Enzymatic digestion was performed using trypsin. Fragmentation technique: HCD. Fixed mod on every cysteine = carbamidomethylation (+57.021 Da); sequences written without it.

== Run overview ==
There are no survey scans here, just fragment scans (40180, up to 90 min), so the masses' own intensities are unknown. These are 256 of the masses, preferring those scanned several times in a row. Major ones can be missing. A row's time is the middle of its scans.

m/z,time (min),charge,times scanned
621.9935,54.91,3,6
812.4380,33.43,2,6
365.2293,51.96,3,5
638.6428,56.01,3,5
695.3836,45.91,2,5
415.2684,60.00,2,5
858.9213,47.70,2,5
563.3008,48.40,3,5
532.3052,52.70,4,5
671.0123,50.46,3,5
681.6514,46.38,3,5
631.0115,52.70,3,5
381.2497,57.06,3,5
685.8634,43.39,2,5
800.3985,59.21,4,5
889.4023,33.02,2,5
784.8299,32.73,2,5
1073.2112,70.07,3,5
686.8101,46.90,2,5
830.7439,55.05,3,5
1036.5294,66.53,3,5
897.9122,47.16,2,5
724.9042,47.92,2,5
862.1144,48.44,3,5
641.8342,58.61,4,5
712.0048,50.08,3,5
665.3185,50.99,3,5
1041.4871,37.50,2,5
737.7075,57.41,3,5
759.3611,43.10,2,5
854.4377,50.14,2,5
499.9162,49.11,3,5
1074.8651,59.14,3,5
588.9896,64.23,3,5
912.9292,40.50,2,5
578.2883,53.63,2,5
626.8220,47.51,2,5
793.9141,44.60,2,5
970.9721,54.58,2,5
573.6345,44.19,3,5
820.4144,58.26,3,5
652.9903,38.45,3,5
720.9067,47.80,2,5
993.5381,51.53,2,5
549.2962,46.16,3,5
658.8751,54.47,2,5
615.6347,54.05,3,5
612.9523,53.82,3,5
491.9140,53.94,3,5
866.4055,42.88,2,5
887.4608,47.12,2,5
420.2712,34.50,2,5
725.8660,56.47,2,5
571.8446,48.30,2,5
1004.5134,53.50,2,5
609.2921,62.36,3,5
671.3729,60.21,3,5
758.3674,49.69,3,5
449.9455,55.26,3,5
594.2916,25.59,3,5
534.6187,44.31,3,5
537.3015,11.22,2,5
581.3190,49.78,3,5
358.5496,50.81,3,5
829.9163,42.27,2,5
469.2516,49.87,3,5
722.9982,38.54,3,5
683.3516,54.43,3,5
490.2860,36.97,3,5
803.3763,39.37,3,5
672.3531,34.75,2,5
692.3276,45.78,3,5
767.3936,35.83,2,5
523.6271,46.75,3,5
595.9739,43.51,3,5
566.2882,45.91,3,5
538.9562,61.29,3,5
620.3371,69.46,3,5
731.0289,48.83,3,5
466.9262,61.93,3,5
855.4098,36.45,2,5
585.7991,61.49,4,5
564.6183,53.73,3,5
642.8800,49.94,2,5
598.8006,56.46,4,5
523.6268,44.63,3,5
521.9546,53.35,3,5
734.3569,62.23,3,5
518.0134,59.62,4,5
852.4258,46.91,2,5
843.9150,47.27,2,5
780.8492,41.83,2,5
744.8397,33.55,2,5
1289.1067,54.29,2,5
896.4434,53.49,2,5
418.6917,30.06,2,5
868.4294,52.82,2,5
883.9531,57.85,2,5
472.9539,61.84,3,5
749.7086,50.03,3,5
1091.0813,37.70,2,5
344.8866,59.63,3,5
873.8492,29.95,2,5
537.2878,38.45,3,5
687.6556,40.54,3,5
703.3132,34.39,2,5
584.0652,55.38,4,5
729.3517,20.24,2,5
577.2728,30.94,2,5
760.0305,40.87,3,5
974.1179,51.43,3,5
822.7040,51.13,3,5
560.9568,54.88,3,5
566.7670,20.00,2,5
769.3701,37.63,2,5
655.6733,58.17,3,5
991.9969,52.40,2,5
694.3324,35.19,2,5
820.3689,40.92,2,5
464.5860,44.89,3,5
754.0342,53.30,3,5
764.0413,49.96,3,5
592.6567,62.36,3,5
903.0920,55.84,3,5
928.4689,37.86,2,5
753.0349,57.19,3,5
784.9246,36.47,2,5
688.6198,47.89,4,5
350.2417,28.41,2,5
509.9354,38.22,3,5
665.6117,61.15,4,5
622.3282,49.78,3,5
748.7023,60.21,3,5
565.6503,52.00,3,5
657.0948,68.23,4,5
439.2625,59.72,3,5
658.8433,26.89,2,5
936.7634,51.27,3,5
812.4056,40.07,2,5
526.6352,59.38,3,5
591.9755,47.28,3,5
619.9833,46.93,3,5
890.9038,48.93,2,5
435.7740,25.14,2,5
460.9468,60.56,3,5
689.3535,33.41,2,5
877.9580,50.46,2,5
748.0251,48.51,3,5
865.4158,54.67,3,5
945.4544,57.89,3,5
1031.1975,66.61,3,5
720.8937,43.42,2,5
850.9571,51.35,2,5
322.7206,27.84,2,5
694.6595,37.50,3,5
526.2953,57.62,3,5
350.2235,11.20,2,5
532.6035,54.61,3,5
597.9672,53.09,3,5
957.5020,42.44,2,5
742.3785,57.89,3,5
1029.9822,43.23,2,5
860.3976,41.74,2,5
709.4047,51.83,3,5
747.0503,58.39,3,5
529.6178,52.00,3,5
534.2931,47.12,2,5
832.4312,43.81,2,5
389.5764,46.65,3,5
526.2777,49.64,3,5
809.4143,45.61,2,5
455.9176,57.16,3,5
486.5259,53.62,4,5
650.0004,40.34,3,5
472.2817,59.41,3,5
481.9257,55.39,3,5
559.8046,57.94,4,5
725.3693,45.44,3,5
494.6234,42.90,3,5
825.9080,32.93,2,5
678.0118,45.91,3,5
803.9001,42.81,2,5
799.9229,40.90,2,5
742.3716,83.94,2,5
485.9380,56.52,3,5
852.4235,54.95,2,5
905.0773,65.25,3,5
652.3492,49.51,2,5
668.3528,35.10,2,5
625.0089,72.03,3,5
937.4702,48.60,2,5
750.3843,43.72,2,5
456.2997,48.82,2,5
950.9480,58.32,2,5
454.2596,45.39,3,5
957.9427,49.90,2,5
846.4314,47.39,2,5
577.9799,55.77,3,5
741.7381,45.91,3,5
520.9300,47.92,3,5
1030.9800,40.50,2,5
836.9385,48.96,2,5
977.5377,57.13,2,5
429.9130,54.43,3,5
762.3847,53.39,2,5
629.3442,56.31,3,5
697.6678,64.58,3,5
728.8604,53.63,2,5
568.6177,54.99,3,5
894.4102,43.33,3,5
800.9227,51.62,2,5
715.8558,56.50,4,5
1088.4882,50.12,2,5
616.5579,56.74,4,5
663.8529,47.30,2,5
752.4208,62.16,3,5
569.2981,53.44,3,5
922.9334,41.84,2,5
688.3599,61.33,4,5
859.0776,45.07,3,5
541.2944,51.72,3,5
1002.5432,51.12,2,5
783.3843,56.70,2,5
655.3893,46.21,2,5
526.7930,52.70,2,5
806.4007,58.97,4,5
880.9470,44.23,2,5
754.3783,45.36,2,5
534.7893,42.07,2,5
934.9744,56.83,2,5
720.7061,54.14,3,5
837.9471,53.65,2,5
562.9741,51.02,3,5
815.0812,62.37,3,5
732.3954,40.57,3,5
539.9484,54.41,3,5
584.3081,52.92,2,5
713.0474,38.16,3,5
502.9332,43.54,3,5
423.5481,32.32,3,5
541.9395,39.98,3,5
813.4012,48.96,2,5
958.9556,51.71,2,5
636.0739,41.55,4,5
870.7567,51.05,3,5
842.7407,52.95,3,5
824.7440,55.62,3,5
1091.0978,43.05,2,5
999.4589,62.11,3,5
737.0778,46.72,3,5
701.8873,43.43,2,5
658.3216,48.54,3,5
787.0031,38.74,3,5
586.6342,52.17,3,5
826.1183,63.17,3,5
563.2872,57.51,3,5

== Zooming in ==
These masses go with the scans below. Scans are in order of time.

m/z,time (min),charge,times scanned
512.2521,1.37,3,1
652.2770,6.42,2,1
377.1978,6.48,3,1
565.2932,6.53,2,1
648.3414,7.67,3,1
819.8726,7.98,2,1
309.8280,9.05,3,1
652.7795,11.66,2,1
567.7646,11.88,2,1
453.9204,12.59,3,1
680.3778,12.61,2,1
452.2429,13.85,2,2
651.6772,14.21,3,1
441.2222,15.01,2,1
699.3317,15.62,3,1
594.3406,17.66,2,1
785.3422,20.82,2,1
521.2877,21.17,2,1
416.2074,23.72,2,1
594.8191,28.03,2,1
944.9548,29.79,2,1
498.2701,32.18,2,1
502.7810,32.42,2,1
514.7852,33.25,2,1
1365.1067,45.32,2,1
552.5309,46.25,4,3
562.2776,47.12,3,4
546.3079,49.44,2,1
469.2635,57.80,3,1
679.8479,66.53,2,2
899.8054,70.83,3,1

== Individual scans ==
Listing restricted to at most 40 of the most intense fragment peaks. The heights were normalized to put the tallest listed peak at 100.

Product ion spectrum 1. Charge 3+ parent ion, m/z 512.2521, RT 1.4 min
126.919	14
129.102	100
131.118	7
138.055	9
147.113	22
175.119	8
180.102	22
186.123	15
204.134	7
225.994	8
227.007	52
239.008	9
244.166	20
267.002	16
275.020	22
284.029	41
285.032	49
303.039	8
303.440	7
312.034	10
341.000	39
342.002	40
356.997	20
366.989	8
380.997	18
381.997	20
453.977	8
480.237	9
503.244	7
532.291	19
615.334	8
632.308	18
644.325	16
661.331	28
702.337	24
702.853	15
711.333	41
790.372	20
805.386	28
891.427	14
Best candidate: LGKDTETEECKPK
ID confidence: near certain, 99%
Explained peaks: y1 +K (147.113), y2 +P (244.166), y4 +CK (532.291), y5 +E (661.331), y6 +E (790.372), y7 +T (891.427), y12(2+) (711.333), b6 (644.325), y1-18 (129.102)

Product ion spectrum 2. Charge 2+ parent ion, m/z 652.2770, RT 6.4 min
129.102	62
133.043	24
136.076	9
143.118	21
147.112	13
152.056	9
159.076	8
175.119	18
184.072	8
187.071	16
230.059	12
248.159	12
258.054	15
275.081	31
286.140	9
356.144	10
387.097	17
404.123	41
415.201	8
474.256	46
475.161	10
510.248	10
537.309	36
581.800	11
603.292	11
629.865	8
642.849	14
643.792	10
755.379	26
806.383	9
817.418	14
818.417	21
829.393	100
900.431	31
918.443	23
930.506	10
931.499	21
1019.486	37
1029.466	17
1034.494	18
Best candidate: CNEAPEEPETK
ID confidence: near certain, 99%
Explained peaks: y1 +K (147.112), y2 +T (248.159), y4 +PE (474.256), y5 +E (603.292), y7 +PE (829.393), y7(2+) (415.201), y8 +A (900.431), y9 +E (1029.466), b2 +CN (275.081), b3 +E (404.123), b4 +A (475.161), y1-18 (129.102), b2-17 (258.054), b3-17 (387.097), a1 (133.043), internal PEE (356.144)

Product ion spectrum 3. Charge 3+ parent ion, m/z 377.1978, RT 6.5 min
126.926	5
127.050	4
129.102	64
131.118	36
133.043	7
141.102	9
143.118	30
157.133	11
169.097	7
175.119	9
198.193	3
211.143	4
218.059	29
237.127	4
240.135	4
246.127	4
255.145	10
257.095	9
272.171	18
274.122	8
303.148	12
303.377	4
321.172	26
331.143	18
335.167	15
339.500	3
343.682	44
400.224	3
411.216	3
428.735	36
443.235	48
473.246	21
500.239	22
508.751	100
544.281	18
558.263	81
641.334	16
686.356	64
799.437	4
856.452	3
Best candidate: LCGIKDGNPR
ID confidence: near certain, 99%
Explained peaks: y1 +R (175.119), y2 +P (272.171), y4 +GN (443.235), y5 +D (558.263), y6 +K (686.356), y6(2+) (343.682), y7 +I (799.437), y7(2+) (400.224), y8(2+) +G (428.735), y9(2+) +C (508.751), y9(3+) (339.500), b2 +LC (274.122), b3 +G (331.143), y2-17 (255.145), y9-17(2+) (500.239), a2 (246.127), a3 (303.148), internal CG (218.059), imm(C(cam)) (133.043)

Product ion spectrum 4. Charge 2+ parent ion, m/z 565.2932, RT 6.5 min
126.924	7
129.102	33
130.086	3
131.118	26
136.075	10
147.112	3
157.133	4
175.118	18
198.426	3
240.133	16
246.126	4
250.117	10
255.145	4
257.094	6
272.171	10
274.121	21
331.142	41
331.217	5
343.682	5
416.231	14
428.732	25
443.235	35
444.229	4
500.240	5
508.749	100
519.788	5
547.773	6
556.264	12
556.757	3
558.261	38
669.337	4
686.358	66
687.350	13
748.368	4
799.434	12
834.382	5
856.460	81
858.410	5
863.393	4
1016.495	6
Same neutral mass as scan 3, at another charge and at about the same time. The peaks in common include scan 3's y2, y4, y5, y6, y6(2+), y7, y8(2+) and y9(2+).
Best candidate: LCGIKDGNPR
ID confidence: near certain, 99%
Explained peaks: y1 +R (175.118), y2 +P (272.171), y4 +GN (443.235), y5 +D (558.261), y6 +K (686.358), y6(2+) (343.682), y7 +I (799.434), y8 +G (856.460), y8(2+) (428.732), y9 +C (1016.495), y9(2+) (508.749), b2 +LC (274.121), b3 +G (331.142), b4 +I (444.229), b6 +KD (687.350), b8 +GN (858.410), y2-17 (255.145), y9-17(2+) (500.240), b6-18 (669.337), a2 (246.126), a4 (416.231)

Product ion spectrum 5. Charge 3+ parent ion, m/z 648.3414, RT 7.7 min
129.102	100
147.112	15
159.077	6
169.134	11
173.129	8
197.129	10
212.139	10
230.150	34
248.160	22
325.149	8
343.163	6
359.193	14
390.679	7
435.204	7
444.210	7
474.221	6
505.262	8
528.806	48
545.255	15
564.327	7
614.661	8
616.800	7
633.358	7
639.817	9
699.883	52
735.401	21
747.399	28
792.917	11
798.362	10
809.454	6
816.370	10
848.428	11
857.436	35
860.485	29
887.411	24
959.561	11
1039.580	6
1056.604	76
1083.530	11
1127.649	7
Best candidate: TKEDAPSSAPVINKQETK
ID confidence: near certain, 99%
Explained peaks: y1 +K (147.112), y2 +T (248.160), y4 +QE (505.262), y5 +K (633.358), y6 +N (747.399), y7 +I (860.485), y8 +V (959.561), y9 +P (1056.604), y9(2+) (528.806), y10 +A (1127.649), y10(2+) (564.327), y13(2+) +PSS (699.883), y14(2+) +A (735.401), y15(2+) +D (792.917), y16(2+) +E (857.436), y17(3+) +K (614.661), b2 +TK (230.150), b3 +E (359.193), b4 +D (474.221), b5 +A (545.255), b8 +PSS (816.370), b9 +A (887.411), b9(2+) (444.210), b11 +PV (1083.530), b16(2+) (848.428), y1-18 (129.102), y9-17 (1039.580), b2-18 (212.139), b8-18 (798.362), b9-18(2+) (435.204), internal SA (159.077), internal PV-28 (169.134), internal PV (197.129), internal APSS (343.163)

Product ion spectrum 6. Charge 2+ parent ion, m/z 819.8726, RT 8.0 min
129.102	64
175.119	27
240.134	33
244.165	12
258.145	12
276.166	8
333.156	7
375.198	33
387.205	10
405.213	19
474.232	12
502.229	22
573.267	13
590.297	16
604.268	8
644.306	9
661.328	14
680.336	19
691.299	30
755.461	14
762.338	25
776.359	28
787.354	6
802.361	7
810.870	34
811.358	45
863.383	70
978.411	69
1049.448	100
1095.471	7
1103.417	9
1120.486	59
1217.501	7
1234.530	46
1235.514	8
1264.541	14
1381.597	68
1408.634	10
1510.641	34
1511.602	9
Best candidate: KEFNAADTASNDAER
ID confidence: near certain, 99%
Explained peaks: y1 +R (175.119), y3 +AE (375.198), y5 +ND (604.268), y6 +S (691.299), y7 +A (762.338), y8 +T (863.383), y9 +D (978.411), y10 +A (1049.448), y11 +A (1120.486), y12 +N (1234.530), y13 +F (1381.597), y14 +E (1510.641), b2 +KE (258.145), b3 +F (405.213), b5 +NA (590.297), b6 +A (661.328), b7 +D (776.359), b12 (1264.541), y12-17 (1217.501), b2-18 (240.134), b3-18 (387.205), b4-17 (502.229), b5-17 (573.267), b6-17 (644.306), precursor-18(2+) (810.870), precursor-17(2+) (811.358), internal FNA (333.156)

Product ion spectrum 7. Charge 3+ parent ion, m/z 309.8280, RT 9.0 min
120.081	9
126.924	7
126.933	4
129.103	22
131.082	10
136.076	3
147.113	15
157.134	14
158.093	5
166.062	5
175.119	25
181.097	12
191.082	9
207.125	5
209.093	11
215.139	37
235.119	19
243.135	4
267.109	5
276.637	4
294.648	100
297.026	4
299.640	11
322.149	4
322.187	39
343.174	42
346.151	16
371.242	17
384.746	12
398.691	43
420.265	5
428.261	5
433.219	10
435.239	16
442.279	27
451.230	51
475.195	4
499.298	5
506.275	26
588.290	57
Best candidate: LEPHEFR
ID confidence: very likely, 95%
Explained peaks: y1 +R (175.119), y2 +F (322.187), y3 +E (451.230), y4 +H (588.290), y4(2+) (294.648), y5(2+) +P (343.174), b2 +LE (243.135), y1-17 (158.093), y3-18 (433.219), y6-18(2+) (398.691), a2 (215.139), internal PH-28 (207.125), internal PH (235.119), internal HE (267.109), imm(F) (120.081)

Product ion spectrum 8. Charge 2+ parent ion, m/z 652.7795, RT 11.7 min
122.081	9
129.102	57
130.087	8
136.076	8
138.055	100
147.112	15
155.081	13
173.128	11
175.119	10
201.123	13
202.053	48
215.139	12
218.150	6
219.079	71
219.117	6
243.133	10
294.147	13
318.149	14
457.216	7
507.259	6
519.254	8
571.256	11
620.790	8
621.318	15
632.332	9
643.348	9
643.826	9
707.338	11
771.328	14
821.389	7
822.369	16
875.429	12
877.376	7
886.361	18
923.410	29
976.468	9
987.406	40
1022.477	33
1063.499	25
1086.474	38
Best candidate: AM[Oxidation]VTDAENYM[Oxidation]K
ID confidence: near certain, 99%
Explained peaks: y1 +K (147.112), y2 +M[Oxidation] (294.147), y3 +Y (457.216), y4 +N (571.256), y6 +AE (771.328), y7 +D (886.361), y8 +T (987.406), y9 +V (1086.474), b2 +AM[Oxidation] (219.079), b3 +V (318.149), y1-18 (129.102), y1-17 (130.087), y6-64 (707.338), y8-64 (923.410), y9-64 (1022.477), b2-64 (155.081), imm(Y) (136.076)
Another precursor seems to contribute: LESTNEIQSER, charge 2, m/z 653.32; its peaks: y1 (175.119), b2 (243.133), y4 (519.254), y5 (632.332), y8 (976.468), y9 (1063.499)

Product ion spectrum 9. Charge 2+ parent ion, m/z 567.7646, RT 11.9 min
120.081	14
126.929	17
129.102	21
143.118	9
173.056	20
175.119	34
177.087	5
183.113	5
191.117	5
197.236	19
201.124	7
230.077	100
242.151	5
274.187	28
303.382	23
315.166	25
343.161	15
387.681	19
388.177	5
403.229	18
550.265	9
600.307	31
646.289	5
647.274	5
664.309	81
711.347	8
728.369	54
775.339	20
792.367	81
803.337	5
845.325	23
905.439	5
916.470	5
Best candidate: DGGLQNM[Oxidation]EVR
ID confidence: near certain, 99%
Explained peaks: y1 +R (175.119), y2 +V (274.187), y3 +E (403.229), y4 +M[Oxidation] (550.265), y5 +N (664.309), y6 +Q (792.367), b2 +DG (173.056), b3 +G (230.077), b4 +L (343.161), y5-64 (600.307), y6-64 (728.369), y6-17 (775.339), y6-18(2+) (387.681), y6-17(2+) (388.177), a4 (315.166), internal LQ (242.151)

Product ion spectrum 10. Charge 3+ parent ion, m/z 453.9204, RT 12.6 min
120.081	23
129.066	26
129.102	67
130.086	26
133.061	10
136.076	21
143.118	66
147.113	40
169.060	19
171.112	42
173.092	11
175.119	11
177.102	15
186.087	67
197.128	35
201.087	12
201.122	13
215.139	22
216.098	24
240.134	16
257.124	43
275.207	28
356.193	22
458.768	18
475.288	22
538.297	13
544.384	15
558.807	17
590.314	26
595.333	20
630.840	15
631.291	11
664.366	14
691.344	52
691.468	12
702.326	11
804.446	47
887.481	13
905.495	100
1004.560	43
Best candidate: VAGQVTLTDAEKK
ID confidence: near certain, 99%
Explained peaks: y1 +K (147.113), y2 +K (275.207), y4 +AE (475.288), y5 +D (590.314), y7 +LT (804.446), y8 +T (905.495), y9 +V (1004.560), y12(2+) +AGQ (630.840), b2 +VA (171.112), b4 +GQ (356.193), y1-18 (129.102), y1-17 (130.086), y8-18 (887.481), b6-18 (538.297), a2 (143.118), internal AG (129.066), internal AE-28 (173.092), internal GQ (186.087), internal TL-18 (197.128), internal AE (201.087), internal VT (201.122), internal TL (215.139), internal AGQ (257.124)

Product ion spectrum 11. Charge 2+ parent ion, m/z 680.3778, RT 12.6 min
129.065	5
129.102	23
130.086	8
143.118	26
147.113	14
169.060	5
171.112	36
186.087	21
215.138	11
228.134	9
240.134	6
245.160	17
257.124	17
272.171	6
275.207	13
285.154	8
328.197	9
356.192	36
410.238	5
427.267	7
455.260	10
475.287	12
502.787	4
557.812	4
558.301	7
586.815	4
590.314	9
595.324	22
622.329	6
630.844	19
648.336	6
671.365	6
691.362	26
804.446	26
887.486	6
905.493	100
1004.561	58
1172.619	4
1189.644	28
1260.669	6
Same neutral mass as scan 10, in a different charge state and at about the same time. Shared peaks include scan 10's y1, y2, y4, y5, y7, y8, y9 and y12(2+).
Best candidate: VAGQVTLTDAEKK
ID confidence: near certain, 99%
Explained peaks: y1 +K (147.113), y2 +K (275.207), y4 +AE (475.287), y5 +D (590.314), y6 +T (691.362), y7 +L (804.446), y8 +T (905.493), y9 +V (1004.561), y9(2+) (502.787), y11 +GQ (1189.644), y11(2+) (595.324), y12 +A (1260.669), y12(2+) (630.844), b2 +VA (171.112), b3 +G (228.134), b4 +Q (356.192), b5 +V (455.260), y1-18 (129.102), y1-17 (130.086), y8-18 (887.486), y10-18(2+) (557.812), y10-17(2+) (558.301), y11-17 (1172.619), y11-17(2+) (586.815), y12-17(2+) (622.329), a2 (143.118), a4 (328.197), a5 (427.267), precursor-18(2+) (671.365), internal AG (129.065), internal GQ (186.087), internal TL (215.138), internal AGQ (257.124), internal GQV (285.154)

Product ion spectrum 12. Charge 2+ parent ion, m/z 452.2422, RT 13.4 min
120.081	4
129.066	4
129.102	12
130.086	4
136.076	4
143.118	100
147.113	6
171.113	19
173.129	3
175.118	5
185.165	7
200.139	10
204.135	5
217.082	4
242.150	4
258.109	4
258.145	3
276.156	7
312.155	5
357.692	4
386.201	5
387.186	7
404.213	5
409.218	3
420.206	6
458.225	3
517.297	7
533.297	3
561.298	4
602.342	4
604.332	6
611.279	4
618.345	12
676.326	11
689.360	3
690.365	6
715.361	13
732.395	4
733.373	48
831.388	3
Best candidate: GIDTLQEK
ID confidence: near certain, 98%
Explained peaks: y1 +K (147.113), y2 +E (276.156), y3 +Q (404.213), y4 +L (517.297), y5 +T (618.345), y6 +D (733.373), b2 +GI (171.113), b4 +DT (387.186), y1-18 (129.102), y1-17 (130.086), y3-18 (386.201), y6-18 (715.361), a2 (143.118), a3 (258.145), internal DT (217.082), internal LQ (242.150), internal QE (258.109), internal DTLQ (458.225)

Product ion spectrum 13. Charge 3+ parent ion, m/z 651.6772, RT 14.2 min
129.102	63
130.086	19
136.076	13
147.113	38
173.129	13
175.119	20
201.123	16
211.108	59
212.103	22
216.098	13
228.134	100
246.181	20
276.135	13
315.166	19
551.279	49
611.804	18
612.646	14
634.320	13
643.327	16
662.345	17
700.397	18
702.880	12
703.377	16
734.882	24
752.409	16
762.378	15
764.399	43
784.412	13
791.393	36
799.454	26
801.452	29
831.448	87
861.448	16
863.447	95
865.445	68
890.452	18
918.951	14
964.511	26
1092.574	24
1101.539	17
Best candidate: VQSAVTM[Oxidation]KQVTGSM[Oxidation]AGVVK
ID confidence: near certain, 99%
Explained peaks: y1 +K (147.113), y2 +V (246.181), y3(2+) +V (173.129), y8 (764.399), y9 +T (865.445), y10 +V (964.511), y11 +Q (1092.574), y14(2+) +TM[Oxidation]K (734.882), y15(2+) +V (784.412), y17(2+) +SA (863.447), b2 +VQ (228.134), b3 +S (315.166), b8 (861.448), y1-18 (129.102), y1-17 (130.086), y8-64 (700.397), y9-64 (801.452), y14-64(2+) (702.880), y15-64(2+) (752.409), y17-64(2+) (831.448), b2-17 (211.108), internal VT (201.123), internal QS (216.098), internal M[Oxidation]K (276.135), y14-64(2+) M+1 (703.377)

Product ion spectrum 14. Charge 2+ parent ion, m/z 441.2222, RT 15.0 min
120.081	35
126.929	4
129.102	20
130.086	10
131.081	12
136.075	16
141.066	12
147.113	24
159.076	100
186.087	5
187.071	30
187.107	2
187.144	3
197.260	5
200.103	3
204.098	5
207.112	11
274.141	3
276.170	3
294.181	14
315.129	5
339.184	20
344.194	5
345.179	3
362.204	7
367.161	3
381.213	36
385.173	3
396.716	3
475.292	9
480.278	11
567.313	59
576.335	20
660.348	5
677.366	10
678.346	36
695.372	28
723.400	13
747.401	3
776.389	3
Best candidate: DAQSVSFK
ID confidence: near certain, 99%
Explained peaks: y1 +K (147.113), y2 +F (294.181), y3 +S (381.213), y4 +V (480.278), y5 +S (567.313), y6 +Q (695.372), b2 +DA (187.071), b3 +Q (315.129), y1-18 (129.102), y1-17 (130.086), y2-18 (276.170), y6-18 (677.366), y6-17 (678.346), y6-18(2+) (339.184), a2 (159.076), internal SV (187.107), internal AQ (200.103), internal SVS (274.141), imm(F) (120.081)

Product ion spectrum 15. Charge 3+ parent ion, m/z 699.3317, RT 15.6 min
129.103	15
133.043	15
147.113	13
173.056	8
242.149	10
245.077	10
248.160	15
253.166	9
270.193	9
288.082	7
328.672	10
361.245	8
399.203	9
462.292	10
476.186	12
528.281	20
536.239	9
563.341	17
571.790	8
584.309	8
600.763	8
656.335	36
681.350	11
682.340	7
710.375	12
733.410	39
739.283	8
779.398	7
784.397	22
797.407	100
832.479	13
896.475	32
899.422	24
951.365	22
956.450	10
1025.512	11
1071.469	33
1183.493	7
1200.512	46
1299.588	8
Best candidate: IREEQQDGDEVSM[Oxidation]TTLTK
ID confidence: near certain, 99%
Explained peaks: y1 +K (147.113), y2 +T (248.160), y3 +L (361.245), y4 +T (462.292), y5 +T (563.341), y6 +M[Oxidation] (710.375), y7 +S (797.407), y7(2+) (399.203), y8 +V (896.475), y9 +E (1025.512), b2 +IR (270.193), b4 +EE (528.281), b5 +Q (656.335), b5(2+) (328.672), b6 +Q (784.397), b7 +D (899.422), b8 +G (956.450), b9 +D (1071.469), b9(2+) (536.239), b10 +E (1200.512), b10(2+) (600.763), b11 +V (1299.588), y1-18 (129.103), y7-64 (733.410), y7-18 (779.398), y8-64 (832.479), b2-17 (253.166), b10-17 (1183.493), internal DG (173.056), internal DE (245.077), internal DGD (288.082)

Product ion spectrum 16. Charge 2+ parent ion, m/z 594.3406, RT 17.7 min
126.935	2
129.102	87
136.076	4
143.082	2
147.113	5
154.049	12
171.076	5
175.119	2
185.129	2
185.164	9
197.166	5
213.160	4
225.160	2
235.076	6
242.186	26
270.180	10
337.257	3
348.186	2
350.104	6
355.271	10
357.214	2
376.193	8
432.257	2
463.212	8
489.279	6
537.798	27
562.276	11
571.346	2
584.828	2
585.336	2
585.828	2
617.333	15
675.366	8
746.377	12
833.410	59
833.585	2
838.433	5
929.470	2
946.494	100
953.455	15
Best candidate: LKLSEQLSGGR
ID confidence: near certain, 99%
Explained peaks: y1 +R (175.119), y4 +SGG (376.193), y5 +L (489.279), y6 +Q (617.333), y7 +E (746.377), y8 +S (833.410), y9 +L (946.494), y10(2+) +K (537.798), b2 +LK (242.186), b3 +L (355.271), b5 +SE (571.346), y9-17 (929.470), b2-17 (225.160), b3-18 (337.257), precursor-18(2+) (585.336), precursor-17(2+) (585.828)

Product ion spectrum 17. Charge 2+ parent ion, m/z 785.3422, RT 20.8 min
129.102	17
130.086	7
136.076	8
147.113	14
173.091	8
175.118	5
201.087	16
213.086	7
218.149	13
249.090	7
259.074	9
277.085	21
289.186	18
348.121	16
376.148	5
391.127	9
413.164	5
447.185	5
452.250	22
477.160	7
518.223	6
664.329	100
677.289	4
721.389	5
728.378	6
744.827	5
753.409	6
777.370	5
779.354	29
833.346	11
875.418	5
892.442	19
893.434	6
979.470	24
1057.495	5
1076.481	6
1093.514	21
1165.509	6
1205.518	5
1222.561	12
Best candidate: AEM[Oxidation]ENSLDPDYAAK
ID confidence: near certain, 99%
Explained peaks: y1 +K (147.113), y2 +A (218.149), y3 +A (289.186), y4 +Y (452.250), y6 +PD (664.329), y7 +D (779.354), y8 +L (892.442), y9 +S (979.470), y10 +N (1093.514), y11 +E (1222.561), b2 +AE (201.087), b3 +M[Oxidation] (348.121), b4 +E (477.160), y1-18 (129.102), y1-17 (130.086), y8-17 (875.418), y10-17 (1076.481), y11-17 (1205.518), b4-64 (413.164), a2 (173.091), internal DP (213.086), internal EM[Oxidation]-28 (249.090), internal EM[Oxidation]-18 (259.074), internal EM[Oxidation] (277.085), internal PDY (376.148), internal M[Oxidation]EN (391.127), internal PDYA (447.185), internal PDYAA (518.223), imm(Y) (136.076)

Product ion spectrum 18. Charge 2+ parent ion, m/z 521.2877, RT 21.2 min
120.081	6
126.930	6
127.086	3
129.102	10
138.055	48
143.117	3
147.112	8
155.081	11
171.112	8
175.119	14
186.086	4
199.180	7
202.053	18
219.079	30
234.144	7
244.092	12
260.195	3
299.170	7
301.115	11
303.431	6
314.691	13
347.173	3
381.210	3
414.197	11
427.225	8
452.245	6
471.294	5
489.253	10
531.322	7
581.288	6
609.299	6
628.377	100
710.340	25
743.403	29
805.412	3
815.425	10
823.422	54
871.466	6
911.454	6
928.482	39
Best candidate: IGQDPATALR
ID confidence: near certain, 99%
Explained peaks: y1 +R (175.119), y5 (531.322), y6 +P (628.377), y6(2+) (314.691), y7 +D (743.403), y8 +Q (871.466), y9 +G (928.482), b2 +IG (171.112), b3 +Q (299.170), b4 +D (414.197), y8-18(2+) (427.225), y9-17 (911.454), a2 (143.117), internal GQ (186.086), internal QD (244.092), internal GQD (301.115)

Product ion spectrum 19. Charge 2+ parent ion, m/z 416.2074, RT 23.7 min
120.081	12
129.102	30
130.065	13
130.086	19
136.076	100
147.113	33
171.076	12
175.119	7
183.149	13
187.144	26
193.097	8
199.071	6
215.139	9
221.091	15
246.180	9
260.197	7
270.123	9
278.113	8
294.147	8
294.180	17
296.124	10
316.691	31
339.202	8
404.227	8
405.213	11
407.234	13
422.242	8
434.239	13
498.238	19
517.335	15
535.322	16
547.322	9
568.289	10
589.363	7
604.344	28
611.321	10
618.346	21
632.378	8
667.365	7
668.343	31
Best candidate: YGLGFM[Oxidation]K
ID confidence: near certain, 99%
Explained peaks: y1 +K (147.113), y2 +M[Oxidation] (294.147), y4 +GF (498.238), y5 +L (611.321), y6 +G (668.343), b2 +YG (221.091), y1-18 (129.102), y1-17 (130.086), y4-64 (434.239), y5-64 (547.322), y6-64 (604.344), a2 (193.097), imm(F) (120.081), imm(Y) (136.076)

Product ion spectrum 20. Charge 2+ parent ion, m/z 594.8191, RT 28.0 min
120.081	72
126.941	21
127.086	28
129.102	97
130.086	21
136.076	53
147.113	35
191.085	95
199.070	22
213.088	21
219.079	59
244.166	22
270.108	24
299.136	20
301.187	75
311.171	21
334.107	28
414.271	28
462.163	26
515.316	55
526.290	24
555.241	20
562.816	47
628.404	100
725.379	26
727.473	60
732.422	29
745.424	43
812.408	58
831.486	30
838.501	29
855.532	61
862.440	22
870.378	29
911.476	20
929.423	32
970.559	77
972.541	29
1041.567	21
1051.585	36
Best candidate: M[Oxidation]ADQVITIGPK
ID confidence: near certain, 99%
Explained peaks: y1 +K (147.113), y2 +P (244.166), y3 +G (301.187), y4 +I (414.271), y5 +T (515.316), y6 +I (628.404), y7 +V (727.473), y8 +Q (855.532), y9 +D (970.559), b2 +M[Oxidation]A (219.079), b3 +D (334.107), b4 +Q (462.163), y1-18 (129.102), y1-17 (130.086), y8-17 (838.501), b3-64 (270.108), a2 (191.085), precursor-64(2+) (562.816)

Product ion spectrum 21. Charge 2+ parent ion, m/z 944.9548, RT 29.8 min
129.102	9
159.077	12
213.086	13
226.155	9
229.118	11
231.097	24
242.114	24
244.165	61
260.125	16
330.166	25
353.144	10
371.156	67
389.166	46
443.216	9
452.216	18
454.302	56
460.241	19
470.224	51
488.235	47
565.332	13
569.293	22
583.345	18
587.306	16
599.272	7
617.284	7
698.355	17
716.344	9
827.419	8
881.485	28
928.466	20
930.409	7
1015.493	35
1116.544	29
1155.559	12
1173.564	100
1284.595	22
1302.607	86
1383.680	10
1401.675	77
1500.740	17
Best candidate: SATEVVEGTSTEDEPLPK
ID confidence: near certain, 99%
Explained peaks: y2 +PK (244.165), y4 +PL (454.302), y5 +E (583.345), y7 +ED (827.419), y8 +T (928.466), y9 +S (1015.493), y10 +T (1116.544), y11 +G (1173.564), y12 +E (1302.607), y13 +V (1401.675), y14 +V (1500.740), b2 +SA (159.077), b3 +T (260.125), b4 +E (389.166), b5 +V (488.235), b6 +V (587.306), b7 +E (716.344), y1-18 (129.102), y2-18 (226.155), y5-18 (565.332), y11-18 (1155.559), y12-18 (1284.595), b3-18 (242.114), b4-18 (371.156), b5-18 (470.224), b6-18 (569.293), a5 (460.241), internal TE-18 (213.086), internal EV (229.118), internal TE (231.097), internal TEV (330.166)

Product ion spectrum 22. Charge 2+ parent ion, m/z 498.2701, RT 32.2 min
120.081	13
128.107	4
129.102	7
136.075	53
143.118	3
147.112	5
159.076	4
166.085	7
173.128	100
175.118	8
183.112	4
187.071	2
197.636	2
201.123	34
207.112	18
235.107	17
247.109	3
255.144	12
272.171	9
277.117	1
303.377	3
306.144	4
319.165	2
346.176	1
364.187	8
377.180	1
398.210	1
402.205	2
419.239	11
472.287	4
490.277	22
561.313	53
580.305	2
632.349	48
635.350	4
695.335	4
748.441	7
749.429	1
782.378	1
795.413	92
Best candidate: SIYAAAFPR
ID confidence: near certain, 99%
Explained peaks: y1 +R (175.118), y2 +P (272.171), y3 +F (419.239), y4 +A (490.277), y5 +A (561.313), y6 +A (632.349), y7 +Y (795.413), y7(2+) (398.210), b2 +SI (201.123), b3 +Y (364.187), y2-17 (255.144), b2-18 (183.112), b3-18 (346.176), a2 (173.128), internal YA-28 (207.112), internal YA (235.107), internal YAA (306.144), internal YAAA (377.180), imm(F) (120.081), imm(Y) (136.075)

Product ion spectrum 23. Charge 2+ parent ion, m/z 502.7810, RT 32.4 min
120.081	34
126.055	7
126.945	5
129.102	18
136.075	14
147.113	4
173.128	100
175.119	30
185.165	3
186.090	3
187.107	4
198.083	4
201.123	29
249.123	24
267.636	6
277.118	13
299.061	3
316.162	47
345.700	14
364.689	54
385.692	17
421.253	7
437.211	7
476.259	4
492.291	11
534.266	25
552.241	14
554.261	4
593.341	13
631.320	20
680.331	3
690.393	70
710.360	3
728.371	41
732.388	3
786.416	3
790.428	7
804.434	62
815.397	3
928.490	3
Best candidate: SINPTAFVR
ID confidence: near certain, 99%
Explained peaks: y1 +R (175.119), y3 +FV (421.253), y4 +A (492.291), y5 +T (593.341), y6 +P (690.393), y6(2+) (345.700), y7 +N (804.434), b2 +SI (201.123), a2 (173.128), imm(F) (120.081)

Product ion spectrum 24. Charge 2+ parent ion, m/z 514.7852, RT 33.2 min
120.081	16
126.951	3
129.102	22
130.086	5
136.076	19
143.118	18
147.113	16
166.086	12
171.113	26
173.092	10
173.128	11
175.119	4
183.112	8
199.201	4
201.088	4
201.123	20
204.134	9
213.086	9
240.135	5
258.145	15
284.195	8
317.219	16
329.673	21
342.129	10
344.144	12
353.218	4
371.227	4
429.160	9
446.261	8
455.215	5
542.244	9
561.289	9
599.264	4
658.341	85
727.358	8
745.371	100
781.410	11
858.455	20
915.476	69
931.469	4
Best candidate: LGISPDELGK
ID confidence: near certain, 99%
Explained peaks: y1 +K (147.113), y2 +G (204.134), y3 +L (317.219), y4 +E (446.261), y5 +D (561.289), y6 +P (658.341), y6(2+) (329.673), y7 +S (745.371), y8 +I (858.455), y9 +G (915.476), b2 +LG (171.113), b3 +I (284.195), b4 +S (371.227), y1-18 (129.102), y1-17 (130.086), y7-18 (727.358), b4-18 (353.218), a2 (143.118), internal IS-28 (173.128), internal IS-18 (183.112), internal IS (201.123), internal PD (213.086), internal GIS-18 (240.135), internal GIS (258.145), internal PDE (342.129), internal SPDE (429.160), internal PDEL (455.215)

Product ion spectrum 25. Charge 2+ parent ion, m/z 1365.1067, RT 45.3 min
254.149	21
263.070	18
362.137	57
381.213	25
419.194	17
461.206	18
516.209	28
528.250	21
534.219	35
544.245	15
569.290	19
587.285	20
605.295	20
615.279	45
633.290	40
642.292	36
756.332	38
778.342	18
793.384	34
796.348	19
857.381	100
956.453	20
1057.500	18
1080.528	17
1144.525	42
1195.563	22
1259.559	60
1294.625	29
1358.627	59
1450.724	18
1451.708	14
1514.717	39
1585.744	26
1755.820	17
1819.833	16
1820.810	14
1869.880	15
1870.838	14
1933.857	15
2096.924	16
Best candidate: no confident match

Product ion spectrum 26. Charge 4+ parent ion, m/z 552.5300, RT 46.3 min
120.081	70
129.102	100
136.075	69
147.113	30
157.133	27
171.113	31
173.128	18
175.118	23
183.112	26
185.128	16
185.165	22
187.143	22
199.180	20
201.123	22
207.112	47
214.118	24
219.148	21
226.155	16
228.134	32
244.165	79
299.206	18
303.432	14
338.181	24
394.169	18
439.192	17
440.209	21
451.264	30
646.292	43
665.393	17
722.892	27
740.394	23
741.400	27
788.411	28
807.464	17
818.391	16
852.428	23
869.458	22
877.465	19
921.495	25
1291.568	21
Best candidate: unassigned

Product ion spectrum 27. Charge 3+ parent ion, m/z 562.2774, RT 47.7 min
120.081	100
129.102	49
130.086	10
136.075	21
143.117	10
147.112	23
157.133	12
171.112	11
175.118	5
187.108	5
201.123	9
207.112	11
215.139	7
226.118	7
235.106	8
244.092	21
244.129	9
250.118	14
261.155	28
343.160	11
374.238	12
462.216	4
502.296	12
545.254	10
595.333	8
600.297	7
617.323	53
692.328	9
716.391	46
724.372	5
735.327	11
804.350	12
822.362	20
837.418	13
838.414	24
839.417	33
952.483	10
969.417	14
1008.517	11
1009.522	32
Best candidate: NYKDVDSFVDQINK
ID confidence: near certain, 99%
Explained peaks: y1 +K (147.112), y2 +N (261.155), y3 +I (374.238), y4 +Q (502.296), y5 +D (617.323), y6 +V (716.391), b6 (735.327), b7 +S (822.362), y1-18 (129.102), y1-17 (130.086), y2-17 (244.129), y5-17 (600.297), b7-18 (804.350), a2 (250.118), internal SF-28 (207.112), internal SF (235.106), internal DQ (244.092), internal VDQ (343.160), imm(F) (120.081), imm(Y) (136.075)

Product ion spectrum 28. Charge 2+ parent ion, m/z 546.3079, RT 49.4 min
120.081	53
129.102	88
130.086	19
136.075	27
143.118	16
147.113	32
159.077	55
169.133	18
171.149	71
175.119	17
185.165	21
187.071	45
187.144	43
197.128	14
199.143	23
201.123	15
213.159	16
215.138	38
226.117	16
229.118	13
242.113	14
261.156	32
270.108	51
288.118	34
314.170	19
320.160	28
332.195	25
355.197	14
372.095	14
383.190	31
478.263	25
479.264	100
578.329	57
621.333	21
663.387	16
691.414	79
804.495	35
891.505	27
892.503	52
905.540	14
Best candidate: DATLLVFANK
ID confidence: likely, 70%
Competing matches: DATILVFANK (long shot, 30%)
Explained peaks, assuming the first: y1 +K (147.113), y2 +N (261.156), y3 +A (332.195), y4 +F (479.264), y5 +V (578.329), y6 +L (691.414), y7 +L (804.495), y8 +T (905.540), b2 +DA (187.071), b3 +T (288.118), y1-18 (129.102), y1-17 (130.086), b3-18 (270.108), b4-18 (383.190), a2 (159.077), internal LV-28 (185.165), internal TL-28 (187.144), internal TL-18 (197.128), internal LV (213.159), internal TL (215.138), imm(F) (120.081)

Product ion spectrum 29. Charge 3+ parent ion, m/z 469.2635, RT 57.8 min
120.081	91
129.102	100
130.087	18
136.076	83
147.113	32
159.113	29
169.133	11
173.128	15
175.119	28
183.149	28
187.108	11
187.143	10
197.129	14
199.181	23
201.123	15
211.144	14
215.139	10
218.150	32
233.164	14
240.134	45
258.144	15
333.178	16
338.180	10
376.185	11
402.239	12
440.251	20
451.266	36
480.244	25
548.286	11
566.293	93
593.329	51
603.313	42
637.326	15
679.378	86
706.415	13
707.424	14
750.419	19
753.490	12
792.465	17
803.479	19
Best candidate: DKPVYPIIFDAK
ID confidence: near certain, 99%
Explained peaks: y1 +K (147.113), y2 +A (218.150), y3 +D (333.178), y4 +F (480.244), y5 +I (593.329), y6 +I (706.415), y7(2+) +P (402.239), b4 (440.251), b5 +Y (603.313), y1-18 (129.102), y1-17 (130.087), y2-17 (201.123), internal PV-28 (169.133), internal PI-28 (183.149), internal PV (197.129), internal PI (211.144), internal IFD (376.185), imm(F) (120.081), imm(Y) (136.076)

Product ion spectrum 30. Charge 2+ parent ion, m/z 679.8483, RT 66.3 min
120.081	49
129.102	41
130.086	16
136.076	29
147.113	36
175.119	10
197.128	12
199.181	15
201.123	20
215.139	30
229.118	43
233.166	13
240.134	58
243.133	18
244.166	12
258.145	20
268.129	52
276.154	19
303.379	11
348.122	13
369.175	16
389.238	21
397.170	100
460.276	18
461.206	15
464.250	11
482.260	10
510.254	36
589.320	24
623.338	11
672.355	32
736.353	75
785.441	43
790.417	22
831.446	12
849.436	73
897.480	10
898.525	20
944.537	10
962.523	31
Best candidate: [Gln->pyro-Glu]-QGVELIM[Oxidation]EAIEK
ID confidence: near certain, 99%
Explained peaks: y1 +K (147.113), y2 +E (276.154), y3 +I (389.238), y4 +A (460.276), y5 +E (589.320), y6 +M[Oxidation] (736.353), y7 +I (849.436), y8 +L (962.523), b3 +[Gln->pyro-Glu]-QGV (268.129), b4 +E (397.170), b5 +L (510.254), b6 +I (623.338), y1-18 (129.102), y1-17 (130.086), y2-18 (258.145), y6-64 (672.355), y7-64 (785.441), y8-64 (898.525), a3 (240.134), a4 (369.175), a5 (482.260), internal VE-28 (201.123), internal EL-28 (215.139), internal VE (229.118), internal EL (243.133), internal M[Oxidation]EA (348.122), internal IM[Oxidation]EA (461.206)

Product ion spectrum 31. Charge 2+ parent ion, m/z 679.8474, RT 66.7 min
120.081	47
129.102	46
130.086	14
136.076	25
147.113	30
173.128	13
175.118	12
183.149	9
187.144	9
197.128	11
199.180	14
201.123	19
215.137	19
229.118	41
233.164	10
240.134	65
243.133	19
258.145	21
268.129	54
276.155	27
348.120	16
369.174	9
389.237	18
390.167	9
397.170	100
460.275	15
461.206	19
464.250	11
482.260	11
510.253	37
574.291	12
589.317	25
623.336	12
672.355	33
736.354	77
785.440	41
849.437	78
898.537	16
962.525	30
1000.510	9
The same precursor as scan 30 and at about the same time. Recurring here: that scan's y1, y2, y3, y4, y5, y6, y7 and y8.
Best candidate: [Gln->pyro-Glu]-QGVELIM[Oxidation]EAIEK
ID confidence: near certain, 99%
Explained peaks: y1 +K (147.113), y2 +E (276.155), y3 +I (389.237), y4 +A (460.275), y5 +E (589.317), y6 +M[Oxidation] (736.354), y7 +I (849.437), y8 +L (962.525), b3 +[Gln->pyro-Glu]-QGV (268.129), b4 +E (397.170), b5 +L (510.253), b6 +I (623.336), y1-18 (129.102), y1-17 (130.086), y2-18 (258.145), y6-64 (672.355), y7-64 (785.440), a3 (240.134), a4 (369.174), a5 (482.260), internal VE-28 (201.123), internal EL-28 (215.137), internal VE (229.118), internal EL (243.133), internal M[Oxidation]EA (348.120), internal IM[Oxidation]E (390.167), internal IM[Oxidation]EA (461.206)

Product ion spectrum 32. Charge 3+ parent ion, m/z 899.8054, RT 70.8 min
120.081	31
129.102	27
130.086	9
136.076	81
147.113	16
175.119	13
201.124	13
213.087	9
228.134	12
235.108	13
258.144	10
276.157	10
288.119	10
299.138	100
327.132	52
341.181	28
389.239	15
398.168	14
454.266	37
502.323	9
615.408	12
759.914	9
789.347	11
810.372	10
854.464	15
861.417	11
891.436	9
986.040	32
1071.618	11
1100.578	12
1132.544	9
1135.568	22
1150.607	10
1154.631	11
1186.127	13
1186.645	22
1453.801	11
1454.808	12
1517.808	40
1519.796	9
Best candidate: YYATDLPDKLPTTM[Oxidation]EDLVLLIEK
ID confidence: very likely, 90%
Explained peaks: y1 +K (147.113), y2 +E (276.157), y3 +I (389.239), y4 +L (502.323), y5 +L (615.408), y9 (1071.618), y13 (1517.808), y17(2+) (986.040), y20(2+) +TDL (1150.607), y21(2+) +A (1186.127), b2 +YY (327.132), b3 +A (398.168), y1-18 (129.102), y1-17 (130.086), y2-18 (258.144), a2 (299.138), internal PD (213.087), internal YA (235.108), internal ATD (288.119), internal PDK (341.181), internal LPDK (454.266), imm(Y) (136.076)

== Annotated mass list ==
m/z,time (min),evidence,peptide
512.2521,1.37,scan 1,LGKDTETEECKPK
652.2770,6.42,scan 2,CNEAPEEPETK
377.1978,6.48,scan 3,LCGIKDGNPR
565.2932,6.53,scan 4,LCGIKDGNPR
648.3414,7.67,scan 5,TKEDAPSSAPVINKQETK
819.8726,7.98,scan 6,KEFNAADTASNDAER
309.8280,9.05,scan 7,LEPHEFR
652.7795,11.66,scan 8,AM[Oxidation]VTDAENYM[Oxidation]K
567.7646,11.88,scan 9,DGGLQNM[Oxidation]EVR
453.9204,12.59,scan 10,VAGQVTLTDAEKK
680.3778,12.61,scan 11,VAGQVTLTDAEKK
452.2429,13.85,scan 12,GIDTLQEK
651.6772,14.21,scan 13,VQSAVTM[Oxidation]KQVTGSM[Oxidation]AGVVK
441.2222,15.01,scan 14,DAQSVSFK
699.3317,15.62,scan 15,IREEQQDGDEVSM[Oxidation]TTLTK
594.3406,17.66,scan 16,LKLSEQLSGGR
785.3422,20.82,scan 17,AEM[Oxidation]ENSLDPDYAAK
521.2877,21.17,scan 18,IGQDPATALR
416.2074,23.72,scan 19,YGLGFM[Oxidation]K
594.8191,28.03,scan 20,M[Oxidation]ADQVITIGPK
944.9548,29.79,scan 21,SATEVVEGTSTEDEPLPK
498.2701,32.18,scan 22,SIYAAAFPR
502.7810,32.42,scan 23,SINPTAFVR
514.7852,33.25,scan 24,LGISPDELGK
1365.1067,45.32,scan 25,unknown
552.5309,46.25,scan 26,unknown
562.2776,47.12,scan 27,NYKDVDSFVDQINK
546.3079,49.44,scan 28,DATLLVFANK (I or L uncertain)
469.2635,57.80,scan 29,DKPVYPIIFDAK
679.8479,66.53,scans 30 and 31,[Gln->pyro-Glu]-QGVELIM[Oxidation]EAIEK
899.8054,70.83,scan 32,YYATDLPDKLPTTM[Oxidation]EDLVLLIEK